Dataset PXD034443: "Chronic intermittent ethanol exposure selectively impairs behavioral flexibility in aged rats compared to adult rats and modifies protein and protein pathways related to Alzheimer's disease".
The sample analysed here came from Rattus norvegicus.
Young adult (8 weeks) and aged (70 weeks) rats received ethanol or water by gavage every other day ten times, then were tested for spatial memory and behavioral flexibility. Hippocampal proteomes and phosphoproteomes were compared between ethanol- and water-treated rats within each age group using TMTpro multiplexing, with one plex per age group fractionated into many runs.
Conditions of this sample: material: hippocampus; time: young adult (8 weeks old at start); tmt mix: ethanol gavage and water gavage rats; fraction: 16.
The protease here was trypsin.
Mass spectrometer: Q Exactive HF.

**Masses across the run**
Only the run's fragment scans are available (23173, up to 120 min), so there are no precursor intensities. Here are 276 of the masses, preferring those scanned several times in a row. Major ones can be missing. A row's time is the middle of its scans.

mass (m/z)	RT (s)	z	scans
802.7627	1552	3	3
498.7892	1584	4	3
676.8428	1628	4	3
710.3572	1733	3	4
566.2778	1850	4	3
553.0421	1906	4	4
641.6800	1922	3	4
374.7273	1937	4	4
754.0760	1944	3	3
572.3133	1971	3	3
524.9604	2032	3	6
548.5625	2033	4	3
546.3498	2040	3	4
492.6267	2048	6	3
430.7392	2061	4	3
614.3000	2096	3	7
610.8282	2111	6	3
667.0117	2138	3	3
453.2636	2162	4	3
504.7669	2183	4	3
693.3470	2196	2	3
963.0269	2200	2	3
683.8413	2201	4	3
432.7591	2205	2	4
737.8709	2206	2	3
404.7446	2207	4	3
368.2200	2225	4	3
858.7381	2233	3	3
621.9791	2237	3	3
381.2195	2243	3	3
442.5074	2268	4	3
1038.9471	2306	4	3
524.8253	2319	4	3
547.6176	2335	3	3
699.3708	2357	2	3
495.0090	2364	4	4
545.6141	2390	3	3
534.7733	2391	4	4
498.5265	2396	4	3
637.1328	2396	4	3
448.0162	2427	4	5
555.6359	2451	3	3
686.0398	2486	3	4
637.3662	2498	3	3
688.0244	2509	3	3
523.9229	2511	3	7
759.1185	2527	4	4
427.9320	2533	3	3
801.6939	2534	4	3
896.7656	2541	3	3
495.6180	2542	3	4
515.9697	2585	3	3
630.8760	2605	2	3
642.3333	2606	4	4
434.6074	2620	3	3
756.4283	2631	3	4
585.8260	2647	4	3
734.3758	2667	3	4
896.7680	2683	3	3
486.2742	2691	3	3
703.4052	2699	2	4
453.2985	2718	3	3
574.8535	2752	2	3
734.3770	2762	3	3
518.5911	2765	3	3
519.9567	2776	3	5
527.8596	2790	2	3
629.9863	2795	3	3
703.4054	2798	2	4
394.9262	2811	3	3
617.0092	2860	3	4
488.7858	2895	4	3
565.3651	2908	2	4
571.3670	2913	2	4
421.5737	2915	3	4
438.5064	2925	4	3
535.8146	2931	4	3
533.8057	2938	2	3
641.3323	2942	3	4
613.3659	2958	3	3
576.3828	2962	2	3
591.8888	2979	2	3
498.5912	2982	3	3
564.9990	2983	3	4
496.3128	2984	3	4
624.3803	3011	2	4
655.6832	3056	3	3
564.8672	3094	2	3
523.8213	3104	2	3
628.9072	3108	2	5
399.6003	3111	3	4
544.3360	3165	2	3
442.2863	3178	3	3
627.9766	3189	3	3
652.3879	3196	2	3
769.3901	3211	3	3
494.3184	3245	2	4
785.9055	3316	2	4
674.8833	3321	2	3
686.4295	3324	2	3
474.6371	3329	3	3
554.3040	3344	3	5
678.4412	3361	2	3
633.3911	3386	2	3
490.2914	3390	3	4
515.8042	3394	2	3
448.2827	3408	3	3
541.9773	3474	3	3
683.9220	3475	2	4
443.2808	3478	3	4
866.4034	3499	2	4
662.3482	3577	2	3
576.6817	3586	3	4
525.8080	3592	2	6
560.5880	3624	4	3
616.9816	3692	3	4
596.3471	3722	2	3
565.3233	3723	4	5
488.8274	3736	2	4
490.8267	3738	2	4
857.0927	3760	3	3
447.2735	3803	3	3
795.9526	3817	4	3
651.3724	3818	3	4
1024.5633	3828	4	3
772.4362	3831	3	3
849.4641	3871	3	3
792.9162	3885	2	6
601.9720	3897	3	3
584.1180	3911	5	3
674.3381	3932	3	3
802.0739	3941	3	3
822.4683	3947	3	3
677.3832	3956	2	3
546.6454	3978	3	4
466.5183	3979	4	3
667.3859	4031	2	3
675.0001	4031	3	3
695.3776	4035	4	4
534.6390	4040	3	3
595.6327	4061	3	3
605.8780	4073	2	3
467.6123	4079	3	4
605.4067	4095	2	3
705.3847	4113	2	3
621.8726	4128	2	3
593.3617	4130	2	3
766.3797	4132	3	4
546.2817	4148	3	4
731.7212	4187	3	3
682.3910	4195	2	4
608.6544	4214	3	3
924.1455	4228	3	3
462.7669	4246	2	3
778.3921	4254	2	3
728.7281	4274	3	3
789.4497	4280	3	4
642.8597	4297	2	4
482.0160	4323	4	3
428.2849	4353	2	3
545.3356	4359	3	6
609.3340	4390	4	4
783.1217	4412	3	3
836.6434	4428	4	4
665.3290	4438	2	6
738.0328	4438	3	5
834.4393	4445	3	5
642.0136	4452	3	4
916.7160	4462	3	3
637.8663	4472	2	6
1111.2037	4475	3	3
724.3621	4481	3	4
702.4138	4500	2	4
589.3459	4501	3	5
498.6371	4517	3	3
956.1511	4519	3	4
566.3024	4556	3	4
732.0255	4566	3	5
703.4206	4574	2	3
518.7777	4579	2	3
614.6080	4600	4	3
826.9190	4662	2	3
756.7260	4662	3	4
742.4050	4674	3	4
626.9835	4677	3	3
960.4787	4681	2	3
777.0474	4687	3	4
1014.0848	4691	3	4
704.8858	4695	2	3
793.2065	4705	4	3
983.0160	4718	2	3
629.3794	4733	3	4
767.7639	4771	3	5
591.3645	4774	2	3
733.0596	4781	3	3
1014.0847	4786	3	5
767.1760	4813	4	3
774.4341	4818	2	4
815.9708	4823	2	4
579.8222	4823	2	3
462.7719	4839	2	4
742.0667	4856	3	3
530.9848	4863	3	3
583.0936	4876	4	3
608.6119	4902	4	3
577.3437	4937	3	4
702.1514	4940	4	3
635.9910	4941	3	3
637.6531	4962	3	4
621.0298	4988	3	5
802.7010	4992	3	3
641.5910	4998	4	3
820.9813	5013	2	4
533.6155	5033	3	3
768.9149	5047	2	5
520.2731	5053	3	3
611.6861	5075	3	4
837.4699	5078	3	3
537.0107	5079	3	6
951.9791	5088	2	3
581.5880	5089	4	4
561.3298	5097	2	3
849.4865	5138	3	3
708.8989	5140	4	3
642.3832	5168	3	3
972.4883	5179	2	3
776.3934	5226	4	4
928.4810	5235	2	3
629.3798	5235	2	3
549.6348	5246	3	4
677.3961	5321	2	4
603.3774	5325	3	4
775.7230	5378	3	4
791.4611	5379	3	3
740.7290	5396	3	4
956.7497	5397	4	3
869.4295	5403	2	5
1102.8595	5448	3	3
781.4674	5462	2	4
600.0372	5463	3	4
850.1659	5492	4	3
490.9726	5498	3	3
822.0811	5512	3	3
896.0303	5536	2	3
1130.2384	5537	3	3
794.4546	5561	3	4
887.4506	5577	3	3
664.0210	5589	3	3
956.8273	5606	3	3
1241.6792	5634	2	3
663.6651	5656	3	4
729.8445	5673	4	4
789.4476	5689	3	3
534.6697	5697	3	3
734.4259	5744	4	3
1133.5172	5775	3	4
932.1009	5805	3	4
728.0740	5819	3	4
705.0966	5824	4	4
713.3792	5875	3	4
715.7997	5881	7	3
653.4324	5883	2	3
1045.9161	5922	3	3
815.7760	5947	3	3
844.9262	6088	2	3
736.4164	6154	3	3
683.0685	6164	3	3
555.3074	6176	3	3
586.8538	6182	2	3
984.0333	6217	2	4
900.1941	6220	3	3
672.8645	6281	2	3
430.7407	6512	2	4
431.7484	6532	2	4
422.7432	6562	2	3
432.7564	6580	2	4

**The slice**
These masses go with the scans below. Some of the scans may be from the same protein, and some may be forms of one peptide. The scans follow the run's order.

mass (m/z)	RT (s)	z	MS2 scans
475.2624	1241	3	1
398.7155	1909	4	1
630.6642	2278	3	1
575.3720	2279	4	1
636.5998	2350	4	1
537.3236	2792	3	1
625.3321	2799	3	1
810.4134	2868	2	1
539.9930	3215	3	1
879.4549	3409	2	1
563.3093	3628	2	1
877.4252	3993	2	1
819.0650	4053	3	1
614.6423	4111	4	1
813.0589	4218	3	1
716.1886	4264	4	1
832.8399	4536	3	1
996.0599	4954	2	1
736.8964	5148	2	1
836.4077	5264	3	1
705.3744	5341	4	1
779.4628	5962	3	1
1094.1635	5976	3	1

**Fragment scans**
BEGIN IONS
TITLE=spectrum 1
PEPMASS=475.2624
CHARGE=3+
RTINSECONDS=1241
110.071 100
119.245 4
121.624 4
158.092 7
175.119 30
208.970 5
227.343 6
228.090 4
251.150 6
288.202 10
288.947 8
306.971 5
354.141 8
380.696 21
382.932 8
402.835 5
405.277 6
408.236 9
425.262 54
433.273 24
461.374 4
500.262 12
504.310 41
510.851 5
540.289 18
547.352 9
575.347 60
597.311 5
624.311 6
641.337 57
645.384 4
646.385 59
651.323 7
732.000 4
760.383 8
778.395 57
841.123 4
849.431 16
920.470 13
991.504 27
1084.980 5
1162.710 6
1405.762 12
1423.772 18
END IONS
Peak identities: 110.071 (imm. H); 575.347 (b3+); 646.385 (b4+); 641.337 (y5+); 778.395 (y6+); 425.262 (y3+); 504.310 (b2+); 175.119 (y1+); 991.504 (y9+); 433.273 (b1+); 380.696 (y6-H2O++); 1423.772 (precursor+); 540.289 (y4+); 849.431 (y7+); 920.470 (y8+); 500.262 (b7++); 288.202 (y2+); 408.236 (y3-NH3+); 547.352 (a3+); 760.383 (y6-H2O+); 354.141 (HTD internal); 158.092 (y1-NH3+); 624.311 (y5-NH3+); 405.277 (a1+); 251.150 (HL internal)
Matches:
#1 [TMTpro]-QAAAHTDHLR (secure)
From: MICOS complex subunit Mic60 (Immt, Q3KR86)

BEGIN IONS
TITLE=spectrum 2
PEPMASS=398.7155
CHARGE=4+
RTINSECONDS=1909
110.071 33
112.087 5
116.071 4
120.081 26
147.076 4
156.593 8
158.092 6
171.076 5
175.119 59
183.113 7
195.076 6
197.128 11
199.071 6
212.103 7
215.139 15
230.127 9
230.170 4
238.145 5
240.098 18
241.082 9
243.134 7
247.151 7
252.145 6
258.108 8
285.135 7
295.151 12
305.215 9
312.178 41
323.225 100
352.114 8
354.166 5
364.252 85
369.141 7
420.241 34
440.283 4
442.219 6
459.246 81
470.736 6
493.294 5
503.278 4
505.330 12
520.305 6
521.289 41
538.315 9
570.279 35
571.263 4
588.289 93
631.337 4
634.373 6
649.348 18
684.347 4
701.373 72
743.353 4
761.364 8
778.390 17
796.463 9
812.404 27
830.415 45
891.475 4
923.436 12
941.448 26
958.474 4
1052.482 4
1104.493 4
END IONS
Peak identities: 588.289 (y4+); 459.246 (y3+); 701.373 (y5+); 175.119 (y1+); 830.415 (y6+); 312.178 (y2+); 570.279 (y4-H2O+); 110.071 (imm. H); 812.404 (y6-H2O+); 120.081 (imm. F); 941.448 (y7-NH3+); 240.098 (EQ-H2O internal); 215.139 (EL-CO internal); 295.151 (y2-NH3+); 505.330 (b2+); 305.215 (intact tag); 230.127 (y3++); 156.593 (y2++); 258.108 (EQ internal); 243.134 (EL internal); 285.135 (FH internal); 442.219 (y3-NH3+); 158.092 (y1-NH3+); 470.736 (y7-H2O++); 634.373 (b3+); 112.087 (imm. R-NH3); 958.474 (y7+); 891.475 (b5+); 684.347 (y5-NH3+); 571.263 (y4-NH3+)
Matches:
#1 [TMTpro]-LSEQELEFHR (secure)
From: MICOS complex subunit Mic60 (Immt, Q3KR86)

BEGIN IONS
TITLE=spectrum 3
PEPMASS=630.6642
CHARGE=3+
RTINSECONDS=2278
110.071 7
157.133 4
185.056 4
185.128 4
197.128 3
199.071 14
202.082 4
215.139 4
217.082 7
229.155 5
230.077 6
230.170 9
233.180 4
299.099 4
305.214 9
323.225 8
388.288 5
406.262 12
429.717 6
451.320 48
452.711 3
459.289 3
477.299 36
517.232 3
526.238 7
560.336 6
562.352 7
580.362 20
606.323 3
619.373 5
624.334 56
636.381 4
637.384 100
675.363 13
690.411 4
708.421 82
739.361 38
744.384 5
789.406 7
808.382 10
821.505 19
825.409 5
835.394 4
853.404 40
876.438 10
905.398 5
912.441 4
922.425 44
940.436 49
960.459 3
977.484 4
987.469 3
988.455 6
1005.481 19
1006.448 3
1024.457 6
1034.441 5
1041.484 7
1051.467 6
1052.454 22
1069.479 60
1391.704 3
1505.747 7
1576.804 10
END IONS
Peak identities: 637.384 (y3+); 708.421 (y4+); 1069.479 (b7+); 624.334 (b3+); 940.436 (b6+); 451.320 (y1+); 922.425 (b6-H2O+); 853.404 (b5+); 739.361 (b4+); 477.299 (b2+); 1052.454 (b7-NH3+); 580.362 (y2+); 1005.481 (b7-CH4SO+); 821.505 (y5+); 199.071 (SE-H2O internal); 675.363 (b4-CH4SO+); 406.262 (b1+); 876.438 (b6-CH4SO+); 305.214 (intact tag); 1041.484 (a7+); 217.082 (SE internal); 562.352 (y2-H2O+); 789.406 (b5-CH4SO+); 230.077 (DN internal); 560.336 (b3-CH4SO+); 1051.467 (b7-H2O+); 825.409 (a5+); 619.373 (y3-H2O+); 202.082 (NS internal); 185.128 (IA internal); 912.441 (a6+); 157.133 (IA-CO internal); 835.394 (b5-H2O+); 690.411 (y4-H2O+); 606.323 (b3-H2O+); 459.289 (b2-H2O+)
Matches:
#1 [TMTpro]-TAM[Oxidation]DNSEIAGEK[TMTpro] (secure)
From: MICOS complex subunit Mic60 (Immt, Q3KR86)

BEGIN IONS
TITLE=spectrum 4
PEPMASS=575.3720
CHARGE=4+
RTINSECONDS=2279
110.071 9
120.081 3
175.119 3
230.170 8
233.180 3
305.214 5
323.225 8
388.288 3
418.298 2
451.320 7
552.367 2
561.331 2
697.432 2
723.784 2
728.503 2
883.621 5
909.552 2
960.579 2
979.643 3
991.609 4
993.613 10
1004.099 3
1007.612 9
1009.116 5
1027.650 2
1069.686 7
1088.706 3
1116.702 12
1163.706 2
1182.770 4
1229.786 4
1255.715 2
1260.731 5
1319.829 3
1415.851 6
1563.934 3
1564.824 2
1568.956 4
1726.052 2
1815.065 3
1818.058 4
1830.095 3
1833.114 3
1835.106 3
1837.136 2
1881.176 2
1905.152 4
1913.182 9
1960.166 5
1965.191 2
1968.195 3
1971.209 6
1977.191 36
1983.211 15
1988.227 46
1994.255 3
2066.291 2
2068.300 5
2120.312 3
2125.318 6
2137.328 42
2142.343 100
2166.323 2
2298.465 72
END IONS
Peak identities: 2298.465 (precursor+); 1116.702 (b4+); 110.071 (imm. H); 451.320 (y1+); 1069.686 (y4+); 1415.851 (b7+); 883.621 (y2+); 305.214 (intact tag); 1182.770 (y5+); 1229.786 (b5+); 1319.829 (y6+); 979.643 (b3+); 1088.706 (a4+); 418.298 (b1+); 1881.176 (y8+)
Matches:
#1 [TMTpro]-LK[TMTpro]EHIADK[TMTpro]K[TMTpro] (probable)
From: Glycerol-3-phosphate acyltransferase 3 (Gpat3, Q4V8J4)

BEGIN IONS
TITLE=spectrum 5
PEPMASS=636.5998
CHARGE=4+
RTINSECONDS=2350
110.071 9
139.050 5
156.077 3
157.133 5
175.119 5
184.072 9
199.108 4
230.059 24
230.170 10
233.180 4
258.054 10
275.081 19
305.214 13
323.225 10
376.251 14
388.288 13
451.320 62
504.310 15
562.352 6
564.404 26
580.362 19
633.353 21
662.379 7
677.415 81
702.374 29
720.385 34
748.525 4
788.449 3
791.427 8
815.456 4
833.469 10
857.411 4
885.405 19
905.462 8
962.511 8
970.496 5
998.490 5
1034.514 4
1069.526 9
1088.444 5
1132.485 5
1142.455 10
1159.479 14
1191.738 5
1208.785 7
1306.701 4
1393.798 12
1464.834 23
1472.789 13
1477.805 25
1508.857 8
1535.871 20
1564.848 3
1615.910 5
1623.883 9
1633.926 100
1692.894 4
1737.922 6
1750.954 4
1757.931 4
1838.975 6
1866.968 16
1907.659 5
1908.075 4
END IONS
Peak identities: 677.415 (y3+); 451.320 (y1+); 720.385 (b4+); 702.374 (b4-H2O+); 633.353 (b3+); 580.362 (y2+); 1866.968 (b11+); 504.310 (b2+); 376.251 (b1+); 305.214 (intact tag); 833.469 (b5+); 1623.883 (b9+); 1508.857 (b8+); 962.511 (b6+); 791.427 (ENK[TMTpro]D internal); 662.379 (NK[TMTpro]D internal); 562.352 (y2-H2O+); 1838.975 (a11+); 1737.922 (b10+); 1692.894 (y9-H2O+); 815.456 (b5-H2O+); 788.449 (y4-H2O+); 1564.848 (y8-NH3+)
Matches:
#1 [TMTpro]-AQESLENK[TMTpro]DNEPEK[TMTpro] (secure)
From: Swi5-dependent recombination DNA repair protein 1 homolog (Sfr1, Q6TXG9)

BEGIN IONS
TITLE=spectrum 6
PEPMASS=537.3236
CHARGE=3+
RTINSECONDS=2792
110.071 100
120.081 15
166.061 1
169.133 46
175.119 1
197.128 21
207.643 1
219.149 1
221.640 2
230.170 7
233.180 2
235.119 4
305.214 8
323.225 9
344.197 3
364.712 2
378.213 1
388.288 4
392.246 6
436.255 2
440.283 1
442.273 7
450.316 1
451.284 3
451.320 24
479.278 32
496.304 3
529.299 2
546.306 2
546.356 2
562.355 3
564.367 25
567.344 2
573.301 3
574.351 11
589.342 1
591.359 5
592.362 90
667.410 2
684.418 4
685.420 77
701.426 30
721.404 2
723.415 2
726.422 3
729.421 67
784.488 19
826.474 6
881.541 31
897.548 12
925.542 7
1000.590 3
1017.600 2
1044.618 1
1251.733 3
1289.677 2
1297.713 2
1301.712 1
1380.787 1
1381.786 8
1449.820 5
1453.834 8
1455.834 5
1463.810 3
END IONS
Peak identities: 110.071 (imm. H); 592.362 (b3+); 685.420 (y3+); 729.421 (b4+); 169.133 (PV-CO internal); 479.278 (b2+); 881.541 (y5+); 701.426 (a4+); 564.367 (a3+); 451.320 (y1+); 197.128 (PV internal); 784.488 (y4+); 120.081 (imm. F); 897.548 (a6+); 574.351 (b3-H2O+); 305.214 (intact tag); 925.542 (b6+); 392.246 (b1+); 826.474 (b5+); 235.119 (HP internal); 1000.590 (y6-H2O+); 451.284 (a2+); 344.197 (PVF internal); 667.410 (y3-H2O+)
Matches:
#1 [TMTpro]-SSLHPVFSK[TMTpro] (secure)
From: Copine-7 (Cpne7, H1UBN0)

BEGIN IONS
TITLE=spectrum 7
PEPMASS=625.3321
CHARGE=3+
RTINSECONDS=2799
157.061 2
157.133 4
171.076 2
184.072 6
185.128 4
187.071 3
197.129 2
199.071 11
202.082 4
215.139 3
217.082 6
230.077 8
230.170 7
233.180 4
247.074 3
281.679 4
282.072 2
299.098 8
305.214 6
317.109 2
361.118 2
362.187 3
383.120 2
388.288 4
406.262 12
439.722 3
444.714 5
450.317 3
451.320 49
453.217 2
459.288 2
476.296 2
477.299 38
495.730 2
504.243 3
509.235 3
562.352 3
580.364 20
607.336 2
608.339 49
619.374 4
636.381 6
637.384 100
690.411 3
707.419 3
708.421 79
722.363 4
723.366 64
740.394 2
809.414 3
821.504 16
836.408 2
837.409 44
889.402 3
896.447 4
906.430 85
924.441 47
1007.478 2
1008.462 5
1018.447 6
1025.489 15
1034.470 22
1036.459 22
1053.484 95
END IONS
Compared with scan 3, this peptide measures about 16.00 Da lighter. Recurring here: that scan's b1+, b2+, y1+, y2+, y3+, y4+ and y5+. Moved by the same mass: scan 3's b3+ to 608.339, b4+ to 723.366, b5+ to 837.409, b6+ to 924.441, b7+ to 1053.484.
Peak identities: 637.384 (y3+); 1053.484 (b7+); 906.430 (b6-H2O+); 708.421 (y4+); 723.366 (b4+); 608.339 (b3+); 451.320 (y1+); 924.441 (b6+); 837.409 (b5+); 477.299 (b2+); 1036.459 (b7-NH3+); 580.364 (y2+); 821.504 (y5+); 1025.489 (a7+); 406.262 (b1+); 199.071 (SE-H2O internal); 299.098 (DNS-H2O internal); 230.077 (DN internal); 217.082 (SE internal); 305.214 (intact tag); 184.072 (NS-H2O internal); 157.133 (IA-CO internal); 896.447 (a6+); 619.374 (y3-H2O+); 281.679 (y2-H2O++); 202.082 (NS internal); 185.128 (IA internal); 562.352 (y2-H2O+); 809.414 (a5+); 247.074 (MD internal); 690.411 (y4-H2O+); 187.071 (GE internal); 317.109 (DNS internal); 459.288 (b2-H2O+); 361.118 (MDN internal)
Matches:
#1 [TMTpro]-TAMDNSEIAGEK[TMTpro] (secure)
From: MICOS complex subunit Mic60 (Immt, Q3KR86)

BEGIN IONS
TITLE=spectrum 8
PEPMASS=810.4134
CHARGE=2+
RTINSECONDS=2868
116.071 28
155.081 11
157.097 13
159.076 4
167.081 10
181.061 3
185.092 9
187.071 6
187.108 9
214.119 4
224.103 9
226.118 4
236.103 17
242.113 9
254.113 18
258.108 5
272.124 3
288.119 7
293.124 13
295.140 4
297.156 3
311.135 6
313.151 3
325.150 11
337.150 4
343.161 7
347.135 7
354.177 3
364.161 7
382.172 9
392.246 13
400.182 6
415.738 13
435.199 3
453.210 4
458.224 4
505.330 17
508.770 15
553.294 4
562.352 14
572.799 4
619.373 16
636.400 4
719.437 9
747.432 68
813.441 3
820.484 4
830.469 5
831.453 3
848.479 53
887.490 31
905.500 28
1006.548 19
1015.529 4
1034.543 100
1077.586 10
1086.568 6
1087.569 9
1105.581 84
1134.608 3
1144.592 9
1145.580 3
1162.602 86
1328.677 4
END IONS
Peak identities: 1034.543 (b8+); 1162.602 (b10+); 1105.581 (b9+); 747.432 (b5+); 848.479 (b6+); 887.490 (b7-H2O+); 905.500 (b7+); 116.071 (y1+); 1006.548 (a8+); 254.113 (PSS-H2O internal); 505.330 (b2+); 619.373 (b4+); 562.352 (b3+); 157.097 (PS-CO internal); 392.246 (b1+); 155.081 (GP internal); 1077.586 (a9+); 167.081 (PS-H2O internal); 242.113 (GPS internal); 1087.569 (b9-H2O+); 187.108 (y2+); 224.103 (GPS-H2O internal); 185.092 (PS internal); 1144.592 (b10-H2O+); 719.437 (a5+); 288.119 (TGE internal); 343.161 (y4-H2O+); 187.071 (GE internal); 830.469 (b6-H2O+); 258.108 (GEA internal); 159.076 (TG internal); 1328.677 (b12-H2O+); 820.484 (a6+); 226.118 (AGP internal); 458.224 (y5+); 831.453 (b6-NH3+); 272.124 (PSS internal); 1145.580 (b10-NH3+); 313.151 (AGPS internal); 1134.608 (a10+)
Matches:
#1 [TMTpro]-SLGGQTGEAGPSSAP (secure)
From: Copine-7 (Cpne7, H1UBN0)

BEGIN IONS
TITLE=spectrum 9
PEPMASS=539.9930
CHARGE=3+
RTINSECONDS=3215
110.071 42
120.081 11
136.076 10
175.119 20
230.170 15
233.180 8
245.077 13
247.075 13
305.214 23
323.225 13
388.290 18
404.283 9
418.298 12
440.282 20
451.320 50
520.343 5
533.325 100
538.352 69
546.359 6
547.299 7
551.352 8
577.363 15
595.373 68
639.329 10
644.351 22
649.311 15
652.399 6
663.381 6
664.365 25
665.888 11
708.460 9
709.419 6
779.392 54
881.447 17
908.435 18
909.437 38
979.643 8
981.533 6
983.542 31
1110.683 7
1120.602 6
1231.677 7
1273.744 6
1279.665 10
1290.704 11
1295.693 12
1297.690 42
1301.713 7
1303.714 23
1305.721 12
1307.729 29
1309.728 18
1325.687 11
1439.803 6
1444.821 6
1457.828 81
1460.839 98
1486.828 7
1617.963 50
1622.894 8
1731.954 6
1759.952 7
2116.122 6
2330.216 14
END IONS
Peak identities: 1617.963 (precursor+); 305.214 (intact tag); 175.119 (y1+); 881.447 (y7+); 665.888 (b6++); 639.329 (y5+); 136.076 (imm. Y); 979.643 (b3+); 1110.683 (b4+); 1273.744 (b5+)
Matches:
#1 [TMTpro]-K[TMTpro]LEMYGIR (probable)
From: FERM, ARHGEF and pleckstrin domain-containing protein 2 (Farp2, D3ZFK8)

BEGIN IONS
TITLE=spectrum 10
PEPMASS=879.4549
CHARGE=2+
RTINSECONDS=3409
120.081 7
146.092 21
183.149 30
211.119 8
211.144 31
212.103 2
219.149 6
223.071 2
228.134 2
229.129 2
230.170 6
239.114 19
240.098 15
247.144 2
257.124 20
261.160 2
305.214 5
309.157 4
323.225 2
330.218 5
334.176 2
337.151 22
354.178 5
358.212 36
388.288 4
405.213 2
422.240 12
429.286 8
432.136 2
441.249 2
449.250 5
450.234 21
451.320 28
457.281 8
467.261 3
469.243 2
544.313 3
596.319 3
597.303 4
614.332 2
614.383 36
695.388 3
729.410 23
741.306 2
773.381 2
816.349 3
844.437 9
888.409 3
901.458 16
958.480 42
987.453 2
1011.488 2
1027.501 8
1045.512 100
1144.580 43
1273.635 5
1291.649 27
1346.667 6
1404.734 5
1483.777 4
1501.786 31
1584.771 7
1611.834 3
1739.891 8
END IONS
Peak identities: 1045.512 (y7+); 1144.580 (y8+); 958.480 (y6+); 614.383 (y2+); 358.212 (PLF internal); 211.144 (PL internal); 1501.786 (y11+); 183.149 (PL-CO internal); 451.320 (y1+); 1291.649 (y9+); 729.410 (y3+); 337.151 (b3-NH3+); 450.234 (b4-NH3+); 257.124 (b2+); 239.114 (b2-H2O+); 901.458 (y5+); 240.098 (b2-NH3+); 844.437 (y4+); 1027.501 (y7-H2O+); 457.281 (PLFV internal); 120.081 (imm. F); 219.149 (FV-CO internal); 305.214 (intact tag); 449.250 (b4-H2O+); 354.178 (b3+); 1404.734 (y10+); 1273.635 (y9-H2O+); 597.303 (b5-NH3+); 1483.777 (y11-H2O+); 596.319 (b5-H2O+); 695.388 (b6-H2O+); 544.313 (PLFVS internal); 1611.834 (y12-H2O+); 467.261 (b4+); 1011.488 (b10-H2O+); 614.332 (b5+); 261.160 (LF internal); 334.176 (FVS internal); 247.144 (FV internal); 229.129 (a2+)
Matches:
#1 QQPLFVSGGDDYK[TMTpro] (secure)
From: Coatomer subunit alpha (Copa, G3V6T1)

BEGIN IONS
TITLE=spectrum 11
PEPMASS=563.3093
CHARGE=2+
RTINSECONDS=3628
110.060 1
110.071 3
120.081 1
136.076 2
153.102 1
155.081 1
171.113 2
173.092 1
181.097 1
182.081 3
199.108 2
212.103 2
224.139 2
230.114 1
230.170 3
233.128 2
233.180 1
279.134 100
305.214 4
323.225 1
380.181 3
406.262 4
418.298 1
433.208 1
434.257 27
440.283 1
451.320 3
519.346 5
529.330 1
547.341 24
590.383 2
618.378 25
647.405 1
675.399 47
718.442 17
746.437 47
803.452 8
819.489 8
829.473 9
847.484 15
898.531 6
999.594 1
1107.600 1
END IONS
Peak identities: 279.134 (y2+); 746.437 (b5+); 675.399 (b4+); 434.257 (b1+); 618.378 (b3+); 547.341 (b2+); 718.442 (a5+); 847.484 (b6+); 829.473 (b6-H2O+); 819.489 (a6+); 519.346 (a2+); 406.262 (a1+); 305.214 (intact tag); 182.081 (y1+); 380.181 (y3+); 171.113 (TP-CO internal); 590.383 (a3+); 136.076 (imm. Y); 199.108 (TP internal); 212.103 (GAT-H2O internal); 173.092 (AT internal); 529.330 (b2-H2O+); 181.097 (TP-H2O internal); 433.208 (y4-H2O+); 155.081 (AT-H2O internal); 230.114 (GAT internal); 647.405 (a4+)
Matches:
#1 [TMTpro]-EIAGATPY (secure)
From: MICOS complex subunit Mic60 (Immt, Q3KR86)

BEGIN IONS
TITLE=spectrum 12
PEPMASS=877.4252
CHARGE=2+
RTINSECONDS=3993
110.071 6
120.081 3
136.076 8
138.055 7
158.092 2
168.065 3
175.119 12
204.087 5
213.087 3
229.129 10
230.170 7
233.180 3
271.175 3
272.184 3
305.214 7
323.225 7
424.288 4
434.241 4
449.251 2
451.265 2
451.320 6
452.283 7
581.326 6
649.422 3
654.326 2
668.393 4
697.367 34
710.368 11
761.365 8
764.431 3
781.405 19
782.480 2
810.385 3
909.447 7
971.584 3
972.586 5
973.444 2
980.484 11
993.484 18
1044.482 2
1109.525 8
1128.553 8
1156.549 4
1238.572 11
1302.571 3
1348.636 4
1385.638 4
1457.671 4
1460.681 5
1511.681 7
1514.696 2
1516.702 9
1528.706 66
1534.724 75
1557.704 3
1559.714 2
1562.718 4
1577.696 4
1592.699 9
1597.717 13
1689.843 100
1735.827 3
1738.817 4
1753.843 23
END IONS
Peak identities: 697.367 (y5-CH4SO+); 1753.843 (precursor+); 781.405 (b4+); 993.484 (b6+); 175.119 (y1+); 980.484 (y8-CH4SO+); 710.368 (b3+); 1238.572 (y10-CH4SO+); 761.365 (y5+); 136.076 (imm. Y); 1109.525 (y9-CH4SO+); 1128.553 (a7+); 909.447 (y7-CH4SO+); 452.283 (b1+); 305.214 (intact tag); 581.326 (b2+); 424.288 (a1+); 434.241 (y3-NH3+); 1156.549 (b7+); 1302.571 (y10+); 271.175 (y2-NH3+); 120.081 (imm. F); 451.265 (y3+); 1044.482 (y8+); 973.444 (y7+); 158.092 (y1-NH3+)
Matches:
#1 [TMTpro]-FEEAPDYM[Oxidation]YLR (secure)
From: Casein kinase I isoform alpha (Csnk1a1, P97633)

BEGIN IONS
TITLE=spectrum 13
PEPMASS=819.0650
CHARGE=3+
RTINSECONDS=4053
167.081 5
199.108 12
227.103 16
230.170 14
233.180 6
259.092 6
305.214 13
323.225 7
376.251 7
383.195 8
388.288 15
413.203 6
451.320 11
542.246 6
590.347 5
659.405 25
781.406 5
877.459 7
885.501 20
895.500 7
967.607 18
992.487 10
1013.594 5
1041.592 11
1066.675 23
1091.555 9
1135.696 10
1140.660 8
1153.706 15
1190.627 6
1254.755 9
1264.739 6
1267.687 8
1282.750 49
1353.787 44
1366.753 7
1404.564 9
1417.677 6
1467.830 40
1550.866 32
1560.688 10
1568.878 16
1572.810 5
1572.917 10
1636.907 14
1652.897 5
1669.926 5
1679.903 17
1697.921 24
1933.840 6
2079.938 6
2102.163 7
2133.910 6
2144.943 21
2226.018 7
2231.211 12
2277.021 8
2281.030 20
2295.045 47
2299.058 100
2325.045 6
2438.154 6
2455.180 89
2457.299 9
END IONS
Peak identities: no assignments
Matches: unassigned

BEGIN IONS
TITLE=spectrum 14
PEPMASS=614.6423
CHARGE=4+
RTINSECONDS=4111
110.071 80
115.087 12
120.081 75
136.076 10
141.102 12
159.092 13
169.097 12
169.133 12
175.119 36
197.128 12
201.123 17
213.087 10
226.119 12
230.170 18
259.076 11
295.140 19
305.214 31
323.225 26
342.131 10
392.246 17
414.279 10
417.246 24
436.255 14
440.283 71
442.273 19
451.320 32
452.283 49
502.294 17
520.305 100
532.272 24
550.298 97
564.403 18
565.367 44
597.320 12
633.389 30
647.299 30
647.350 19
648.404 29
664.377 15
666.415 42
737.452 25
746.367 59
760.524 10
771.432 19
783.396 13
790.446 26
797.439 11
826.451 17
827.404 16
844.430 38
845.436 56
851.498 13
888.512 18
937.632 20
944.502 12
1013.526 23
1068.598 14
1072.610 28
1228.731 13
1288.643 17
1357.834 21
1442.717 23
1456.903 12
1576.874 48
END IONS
Peak identities: 451.320 (y1+); 305.214 (intact tag); 1357.834 (b7+); 937.632 (b3+); 564.403 (y2+); 1456.903 (b8+); 760.524 (y4+)
Matches:
#1 [TMTpro]-ISK[TMTpro]PPPEVPAAPVLK[TMTpro] (probable)
From: Gamma-aminobutyric acid receptor subunit alpha-4 (Gabra4, P28471)

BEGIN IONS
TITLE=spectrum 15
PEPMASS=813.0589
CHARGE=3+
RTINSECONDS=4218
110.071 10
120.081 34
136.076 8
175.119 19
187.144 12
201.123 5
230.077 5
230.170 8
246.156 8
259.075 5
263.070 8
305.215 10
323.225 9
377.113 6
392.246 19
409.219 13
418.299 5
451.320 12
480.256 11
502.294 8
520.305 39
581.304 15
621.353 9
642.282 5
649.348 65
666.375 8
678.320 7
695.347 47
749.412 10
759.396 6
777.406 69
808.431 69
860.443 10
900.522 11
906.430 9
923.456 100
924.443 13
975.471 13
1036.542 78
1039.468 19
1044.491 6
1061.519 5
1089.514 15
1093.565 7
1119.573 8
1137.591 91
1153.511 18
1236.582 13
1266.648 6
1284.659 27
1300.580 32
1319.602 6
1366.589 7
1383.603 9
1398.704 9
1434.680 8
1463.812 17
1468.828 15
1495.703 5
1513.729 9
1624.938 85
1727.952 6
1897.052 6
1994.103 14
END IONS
Peak identities: 923.456 (y8+); 1137.591 (y10+); 1036.542 (y9+); 777.406 (b4+); 808.431 (y7+); 649.348 (b3+); 695.347 (y6+); 520.305 (b2+); 120.081 (imm. F); 1300.580 (b8+); 1284.659 (y11+); 392.246 (b1+); 1039.468 (b6+); 175.119 (y1+); 1153.511 (b7+); 581.304 (y5+); 1089.514 (b7-CH4SO+); 1236.582 (b8-CH4SO+); 924.443 (b5+); 409.219 (y3+); 975.471 (b6-CH4SO+); 480.256 (y4+); 860.443 (b5-CH4SO+); 749.412 (a4+); 305.215 (intact tag); 1398.704 (y12+); 621.353 (a3+); 1513.729 (y13+); 906.430 (b5-H2O+); 1119.573 (y10-H2O+); 263.070 (M[Oxidation]D internal); 502.294 (b2-H2O+); 136.076 (imm. Y); 246.156 (y2+); 678.320 (y6-NH3+); 377.113 (M[Oxidation]DN internal); 759.396 (b4-H2O+); 1266.648 (y11-H2O+); 230.077 (DN internal)
Matches:
#1 [TMTpro]-SQEQM[Oxidation]DNFTLDINTAYAR (secure)
From: MICOS complex subunit Mic60 (Immt, Q3KR86)

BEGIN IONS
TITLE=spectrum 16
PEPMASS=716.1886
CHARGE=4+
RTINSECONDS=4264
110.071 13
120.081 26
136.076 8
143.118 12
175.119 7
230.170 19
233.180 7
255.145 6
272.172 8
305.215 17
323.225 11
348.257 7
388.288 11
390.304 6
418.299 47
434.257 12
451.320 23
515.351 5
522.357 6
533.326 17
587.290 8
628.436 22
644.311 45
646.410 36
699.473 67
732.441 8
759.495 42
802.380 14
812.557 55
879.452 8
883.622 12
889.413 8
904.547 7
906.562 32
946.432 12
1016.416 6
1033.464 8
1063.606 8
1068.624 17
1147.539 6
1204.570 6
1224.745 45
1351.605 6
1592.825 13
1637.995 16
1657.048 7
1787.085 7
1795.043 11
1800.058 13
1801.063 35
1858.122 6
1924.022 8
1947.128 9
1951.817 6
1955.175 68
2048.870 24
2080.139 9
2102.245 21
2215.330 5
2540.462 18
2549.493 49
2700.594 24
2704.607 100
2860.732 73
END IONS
Peak identities: 1224.745 (y5+); 759.495 (b4+); 646.410 (b3+); 906.562 (b5+); 120.081 (imm. F); 451.320 (y1+); 533.326 (b2+); 305.215 (intact tag); 1637.995 (b9+); 434.257 (b1+); 883.622 (y2+); 732.441 (PAMK[TMTpro] internal); 1657.048 (y6+)
Matches:
#1 [TMTpro]-EVLLFPAMK[TMTpro]PEDK[TMTpro]K[TMTpro] (secure)
From: Lysine--tRNA ligase (Kars1, Q5XIM7)

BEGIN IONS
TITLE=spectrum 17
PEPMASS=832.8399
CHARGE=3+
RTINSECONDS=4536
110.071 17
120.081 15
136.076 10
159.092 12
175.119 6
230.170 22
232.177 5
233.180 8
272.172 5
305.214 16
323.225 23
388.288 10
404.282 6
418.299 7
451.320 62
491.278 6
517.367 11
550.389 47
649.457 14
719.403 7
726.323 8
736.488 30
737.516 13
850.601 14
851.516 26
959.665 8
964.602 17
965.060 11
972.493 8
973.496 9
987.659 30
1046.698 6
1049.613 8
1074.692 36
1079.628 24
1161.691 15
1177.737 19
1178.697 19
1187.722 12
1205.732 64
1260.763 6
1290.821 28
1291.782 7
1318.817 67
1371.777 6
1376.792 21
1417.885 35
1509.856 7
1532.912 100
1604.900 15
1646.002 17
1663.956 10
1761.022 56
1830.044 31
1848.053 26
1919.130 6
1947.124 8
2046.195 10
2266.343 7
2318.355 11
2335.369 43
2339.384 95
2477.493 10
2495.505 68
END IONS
Peak identities: 1532.912 (b8+); 1318.817 (b6+); 1205.732 (b5+); 451.320 (y1+); 1761.022 (b10+); 550.389 (y2+); 1074.692 (b4+); 1417.885 (b7+); 1830.044 (b11-H2O+); 736.488 (y4+); 987.659 (b3+); 1290.821 (a6+); 851.516 (y5+); 1848.053 (b11+); 1079.628 (y7+); 1178.697 (y8+); 1177.737 (a5+); 1646.002 (b9+); 110.071 (imm. H); 964.602 (y6+); 305.214 (intact tag); 850.601 (b2+); 649.457 (y3+); 737.516 (b1+); 1187.722 (b5-H2O+); 965.060 (b12-H2O++); 2046.195 (b13+); 959.665 (a3+); 1947.124 (b12+); 1509.856 (y11+); 1291.782 (y9+); 1046.698 (a4+); 1919.130 (a12+)
Matches:
#1 [TMTpro]-K[TMTpro]LHSMIVDLDSVVK[TMTpro] (secure)
From: MICOS complex subunit Mic60 (Immt, Q3KR86)

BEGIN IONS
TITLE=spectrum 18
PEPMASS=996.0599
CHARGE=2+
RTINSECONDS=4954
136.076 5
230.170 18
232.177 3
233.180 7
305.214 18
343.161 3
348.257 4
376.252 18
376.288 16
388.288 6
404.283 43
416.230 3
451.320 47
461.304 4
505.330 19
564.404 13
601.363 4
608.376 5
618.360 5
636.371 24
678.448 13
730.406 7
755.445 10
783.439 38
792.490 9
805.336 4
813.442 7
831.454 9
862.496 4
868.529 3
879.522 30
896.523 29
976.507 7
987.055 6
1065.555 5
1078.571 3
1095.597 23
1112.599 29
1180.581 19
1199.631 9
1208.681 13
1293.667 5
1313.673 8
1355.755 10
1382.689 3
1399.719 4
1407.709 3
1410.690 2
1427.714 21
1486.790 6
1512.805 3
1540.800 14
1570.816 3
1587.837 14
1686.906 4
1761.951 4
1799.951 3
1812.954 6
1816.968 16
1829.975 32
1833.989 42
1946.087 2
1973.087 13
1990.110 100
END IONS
Peak identities: 451.320 (y1+); 404.283 (b1+); 783.439 (b4+); 879.522 (y5+); 896.523 (b5+); 1112.599 (b7+); 636.371 (b3+); 1095.597 (y7+); 1427.714 (b10+); 505.330 (b2+); 305.214 (intact tag); 376.288 (a1+); 1587.837 (y11+); 1540.800 (b11+); 1208.681 (y8+); 564.404 (y2+); 678.448 (y3+); 1355.755 (y9+); 755.445 (a4+); 792.490 (y4+); 1199.631 (b8+); 1313.673 (b9+); 987.055 (precursor-H2O++); 1486.790 (y10+); 618.360 (b3-H2O+); 608.376 (a3+); 1399.719 (a10+); 862.496 (y5-NH3+); 868.529 (a5+); 1078.571 (y7-NH3+); 1570.816 (y11-NH3+); 1512.805 (a11+); 1410.690 (b10-NH3+)
Matches:
#1 [TMTpro]-VTMFLTDSNNIK[TMTpro] (secure)
From: Lysine--tRNA ligase (Kars1, Q5XIM7)

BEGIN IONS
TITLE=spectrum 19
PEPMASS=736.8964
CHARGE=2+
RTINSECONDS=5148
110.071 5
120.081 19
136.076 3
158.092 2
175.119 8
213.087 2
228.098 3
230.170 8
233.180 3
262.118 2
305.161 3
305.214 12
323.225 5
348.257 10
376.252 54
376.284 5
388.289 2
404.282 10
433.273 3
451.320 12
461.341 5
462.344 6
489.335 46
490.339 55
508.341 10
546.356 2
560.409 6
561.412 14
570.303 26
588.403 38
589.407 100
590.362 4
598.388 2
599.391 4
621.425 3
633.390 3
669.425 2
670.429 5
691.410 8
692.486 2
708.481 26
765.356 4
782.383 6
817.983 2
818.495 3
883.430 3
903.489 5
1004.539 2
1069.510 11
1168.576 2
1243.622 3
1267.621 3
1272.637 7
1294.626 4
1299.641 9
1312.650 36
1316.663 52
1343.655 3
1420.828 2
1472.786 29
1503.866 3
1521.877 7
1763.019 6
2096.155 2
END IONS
Peak identities: 1472.786 (precursor+); 570.303 (y4+); 120.081 (imm. F); 305.214 (intact tag); 1069.510 (y8+); 404.282 (b1+); 691.410 (b3+); 175.119 (y1+); 782.383 (y6+); 903.489 (b5+); 376.284 (a1+); 765.356 (y6-NH3+); 590.362 (b2+); 305.161 (y2-NH3+); 883.430 (y7+); 158.092 (y1-NH3+); 1004.539 (b6+)
Matches:
#1 [TMTpro]-VWTPDTFFR (secure)
From: Gamma-aminobutyric acid receptor subunit alpha-4 (Gabra4, P28471)

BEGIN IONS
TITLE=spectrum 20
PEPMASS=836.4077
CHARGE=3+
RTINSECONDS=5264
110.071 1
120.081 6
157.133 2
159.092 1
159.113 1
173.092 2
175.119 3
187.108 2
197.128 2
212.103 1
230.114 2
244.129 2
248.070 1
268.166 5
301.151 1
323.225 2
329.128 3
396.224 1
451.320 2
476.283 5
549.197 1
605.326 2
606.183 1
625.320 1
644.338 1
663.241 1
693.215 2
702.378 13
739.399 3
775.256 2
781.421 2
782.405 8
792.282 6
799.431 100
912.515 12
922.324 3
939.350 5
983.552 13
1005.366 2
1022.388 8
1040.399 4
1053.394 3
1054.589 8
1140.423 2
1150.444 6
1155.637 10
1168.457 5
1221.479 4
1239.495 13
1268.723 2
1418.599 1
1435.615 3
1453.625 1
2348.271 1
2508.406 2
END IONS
Peak identities: 799.431 (y7+); 1239.495 (b11+); 702.378 (y6+); 983.552 (y9+); 912.515 (y8+); 1155.637 (y11+); 1054.589 (y10+); 1022.388 (b9-H2O+); 782.405 (y7-NH3+); 792.282 (b7+); 1150.444 (b10-H2O+); 120.081 (imm. F); 1168.457 (b10+); 476.283 (y4+); 939.350 (b8+); 1040.399 (b9+); 1221.479 (b11-H2O+); 1435.615 (b13-H2O+); 329.128 (b3-H2O+); 922.324 (b8-NH3+); 175.119 (y1+); 775.256 (b7-NH3+); 173.092 (TA internal); 230.114 (TQ internal); 244.129 (TAA internal); 781.421 (y7-H2O+); 1268.723 (y12+); 187.108 (b2+); 605.326 (y5+); 549.197 (b5+); 159.113 (a2+); 663.241 (b6+); 212.103 (TQ-H2O internal); 625.320 (PPESLT internal); 1453.625 (b13+); 248.070 (SC[Carbamidomethyl] internal); 301.151 (TQA internal)
Matches:
#1 VSC[Carbamidomethyl]SDNEFTQALTAAIPPESLTR (secure)
From: MICOS complex subunit Mic60 (Immt, Q3KR86)

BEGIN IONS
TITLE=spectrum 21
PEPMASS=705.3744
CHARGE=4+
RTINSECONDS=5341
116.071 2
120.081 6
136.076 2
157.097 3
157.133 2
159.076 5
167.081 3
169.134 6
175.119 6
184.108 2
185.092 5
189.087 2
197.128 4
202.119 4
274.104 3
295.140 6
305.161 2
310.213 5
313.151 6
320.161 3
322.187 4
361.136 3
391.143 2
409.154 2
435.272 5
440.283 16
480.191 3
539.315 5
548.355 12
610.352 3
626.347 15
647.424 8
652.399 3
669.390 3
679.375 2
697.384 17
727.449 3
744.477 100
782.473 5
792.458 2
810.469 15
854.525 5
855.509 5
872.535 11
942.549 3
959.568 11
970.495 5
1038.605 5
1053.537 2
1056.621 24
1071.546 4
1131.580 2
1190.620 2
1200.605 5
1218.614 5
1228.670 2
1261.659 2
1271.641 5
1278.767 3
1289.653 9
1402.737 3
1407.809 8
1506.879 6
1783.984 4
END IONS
Peak identities: 744.477 (y6+); 1056.621 (y9+); 697.384 (b4+); 626.347 (b3+); 810.469 (b5+); 548.355 (y4+); 959.568 (y8+); 872.535 (y7+); 1289.653 (b9+); 647.424 (y5+); 120.081 (imm. F); 313.151 (PSQ internal); 295.140 (PSQ-H2O internal); 169.134 (PV-CO internal); 175.119 (y1+); 855.509 (y7-NH3+); 435.272 (y3+); 970.495 (b6+); 1271.641 (b9-H2O+); 1218.614 (b8+); 159.076 (TG internal); 1038.605 (y9-H2O+); 310.213 (PVL internal); 1200.605 (b8-H2O+); 185.092 (PS internal); 782.473 (a5+); 197.128 (PV internal); 322.187 (y2+); 1071.546 (b7+); 669.390 (a4+); 157.097 (PS-CO internal); 480.191 (C[Carbamidomethyl]TFA internal); 274.104 (TGD internal); 361.136 (STGD internal); 942.549 (y8-NH3+); 167.081 (PS-H2O internal); 1402.737 (b10+); 320.161 (TFA internal); 727.449 (y6-NH3+); 409.154 (C[Carbamidomethyl]TF internal); 679.375 (b4-H2O+); 1053.537 (b7-H2O+); 391.143 (C[Carbamidomethyl]TF-H2O internal); 305.161 (y2-NH3+); 792.458 (b5-H2O+); 1190.620 (a8+); 1228.670 (y11+); 136.076 (imm. Y); 189.087 (ST internal); 1261.659 (a9+)
Matches:
#1 [TMTpro]-SAYALC[Carbamidomethyl]TFALSTGDPSQPVLLFR (secure)
From: Inosine triphosphate pyrophosphatase (Itpa, D3ZW55)

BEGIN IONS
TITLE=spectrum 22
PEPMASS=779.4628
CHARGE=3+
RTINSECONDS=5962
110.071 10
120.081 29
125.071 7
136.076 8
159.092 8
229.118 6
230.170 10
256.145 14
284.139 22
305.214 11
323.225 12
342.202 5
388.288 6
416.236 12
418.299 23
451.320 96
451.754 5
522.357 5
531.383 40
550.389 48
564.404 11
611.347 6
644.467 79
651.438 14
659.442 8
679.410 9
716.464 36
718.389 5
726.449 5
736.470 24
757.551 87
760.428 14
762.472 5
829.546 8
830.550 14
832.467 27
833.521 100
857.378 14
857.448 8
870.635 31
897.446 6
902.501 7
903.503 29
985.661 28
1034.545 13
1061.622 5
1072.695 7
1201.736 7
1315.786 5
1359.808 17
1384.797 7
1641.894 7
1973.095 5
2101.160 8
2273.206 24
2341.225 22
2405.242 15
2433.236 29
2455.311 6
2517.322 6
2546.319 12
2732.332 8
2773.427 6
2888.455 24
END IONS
Peak identities: 833.521 (y4+); 451.320 (y1+); 757.551 (b4+); 644.467 (b3+); 550.389 (y2+); 531.383 (b2+); 870.635 (b5+); 903.503 (y13++); 985.661 (b6+); 736.470 (y3+); 418.299 (b1+); 284.139 (PW internal); 256.145 (PW-CO internal); 305.214 (intact tag); 159.092 (imm. W); 1072.695 (b7+); 1201.736 (b8+); 1384.797 (b10-H2O+); 229.118 (LD internal); 342.202 (ILD internal); 1315.786 (b9+)
Matches:
#1 [TMTpro]-LIIILDSENSTPWVK[TMTpro] (secure)
From: Transmembrane protein 168 (Tmem168, Q5PQM0)

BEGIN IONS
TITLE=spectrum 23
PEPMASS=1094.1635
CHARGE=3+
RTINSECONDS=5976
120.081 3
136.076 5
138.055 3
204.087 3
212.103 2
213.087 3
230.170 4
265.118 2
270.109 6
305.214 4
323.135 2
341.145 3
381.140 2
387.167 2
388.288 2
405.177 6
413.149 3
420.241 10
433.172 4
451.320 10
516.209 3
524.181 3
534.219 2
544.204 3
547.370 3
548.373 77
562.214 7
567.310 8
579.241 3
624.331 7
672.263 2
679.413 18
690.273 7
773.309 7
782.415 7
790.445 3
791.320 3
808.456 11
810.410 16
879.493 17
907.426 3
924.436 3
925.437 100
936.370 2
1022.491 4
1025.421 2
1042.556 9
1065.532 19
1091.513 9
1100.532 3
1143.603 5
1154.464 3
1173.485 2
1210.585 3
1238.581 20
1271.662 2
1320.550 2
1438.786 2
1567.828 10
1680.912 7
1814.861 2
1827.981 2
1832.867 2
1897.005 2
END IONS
Peak identities: 925.437 (b5+); 548.373 (y2+); 679.413 (y3+); 879.493 (y5+); 810.410 (b4+); 808.456 (y4+); 420.241 (b1+); 451.320 (y1+); 1042.556 (y6+); 567.310 (b2+); 624.331 (b3+); 562.214 (PDGYE internal); 690.273 (PDGYEQ internal); 782.415 (a4+); 270.109 (PDG internal); 1143.603 (y7+); 136.076 (imm. Y); 1022.491 (b6+); 433.172 (PDGY internal); 305.214 (intact tag); 907.426 (b5-H2O+); 790.445 (y4-H2O+); 524.181 (PC[Trioxidation]FQ internal); 213.087 (DP internal); 120.081 (imm. F); 341.145 (QPD internal); 1814.861 (y13-H2O+); 1832.867 (y13+); 1173.485 (b7+); 265.118 (TY internal); 1271.662 (y8+); 1320.550 (b8+)
Matches:
#1 [TMTpro]-DFGWDPC[Trioxidation]FQPDGYEQTYAEMPK[TMTpro] (probable)
From: Inosine triphosphate pyrophosphatase (Itpa, D3ZW55)

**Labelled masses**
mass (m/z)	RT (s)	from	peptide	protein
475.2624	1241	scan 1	[TMTpro]-QAAAHTDHLR	Immt
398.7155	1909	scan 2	[TMTpro]-LSEQELEFHR	Immt
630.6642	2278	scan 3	[TMTpro]-TAM[Oxidation]DNSEIAGEK[TMTpro]	Immt
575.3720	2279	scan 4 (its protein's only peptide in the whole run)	[TMTpro]-LK[TMTpro]EHIADK[TMTpro]K[TMTpro]	Gpat3 (rests on one peptide)
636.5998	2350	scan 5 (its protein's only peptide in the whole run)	[TMTpro]-AQESLENK[TMTpro]DNEPEK[TMTpro]	Sfr1 (rests on one peptide)
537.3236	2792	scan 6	[TMTpro]-SSLHPVFSK[TMTpro]	Cpne7
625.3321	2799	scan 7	[TMTpro]-TAMDNSEIAGEK[TMTpro]	Immt
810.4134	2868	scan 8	[TMTpro]-SLGGQTGEAGPSSAP	Cpne7
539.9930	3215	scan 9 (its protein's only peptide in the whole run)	[TMTpro]-K[TMTpro]LEMYGIR	Farp2 (rests on one peptide)
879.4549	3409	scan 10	QQPLFVSGGDDYK[TMTpro]	Copa
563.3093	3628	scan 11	[TMTpro]-EIAGATPY	Immt
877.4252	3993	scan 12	[TMTpro]-FEEAPDYM[Oxidation]YLR	Csnk1a1
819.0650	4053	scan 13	unlabelled	-
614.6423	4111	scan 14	[TMTpro]-ISK[TMTpro]PPPEVPAAPVLK[TMTpro]	Gabra4
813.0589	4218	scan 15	[TMTpro]-SQEQM[Oxidation]DNFTLDINTAYAR	Immt
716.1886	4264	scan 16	[TMTpro]-EVLLFPAMK[TMTpro]PEDK[TMTpro]K[TMTpro]	Kars1
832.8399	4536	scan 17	[TMTpro]-K[TMTpro]LHSMIVDLDSVVK[TMTpro]	Immt
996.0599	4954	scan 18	[TMTpro]-VTMFLTDSNNIK[TMTpro]	Kars1
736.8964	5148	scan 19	[TMTpro]-VWTPDTFFR	Gabra4
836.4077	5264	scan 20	VSC[Carbamidomethyl]SDNEFTQALTAAIPPESLTR	Immt
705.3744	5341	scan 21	[TMTpro]-SAYALC[Carbamidomethyl]TFALSTGDPSQPVLLFR	Itpa
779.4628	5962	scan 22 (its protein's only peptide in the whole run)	[TMTpro]-LIIILDSENSTPWVK[TMTpro]	Tmem168 (rests on one peptide)
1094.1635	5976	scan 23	[TMTpro]-DFGWDPC[Trioxidation]FQPDGYEQTYAEMPK[TMTpro]	Itpa

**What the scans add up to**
- Scans 1, 2, 3, 7, 11, 15, 17 and 20: 7 peptides of MICOS complex subunit Mic60 (Immt, Q3KR86). These scans cover residues 210-221, 268-275, 282-295, 438-447, 469-478, 480-497 and 553-575 of its 609 residues.
- Scans 6 and 8: 2 peptides of Copine-7 (Cpne7, H1UBN0). These scans cover residues 65-73 and 542-556 of its 556 residues.
- Scans 14 and 19: 2 peptides of Gamma-aminobutyric acid receptor subunit alpha-4 (Gabra4, P28471). These scans cover residues 127-135 and 355-369 of its 552 residues.
- Scans 16 and 18: 2 peptides of Lysine--tRNA ligase (Kars1, Q5XIM7). These scans cover residues 583-608 of its 626 residues.
- Scans 21 and 23: 2 peptides of Inosine triphosphate pyrophosphatase (Itpa, D3ZW55). These scans cover residues 111-133 and 148-169 of its 198 residues.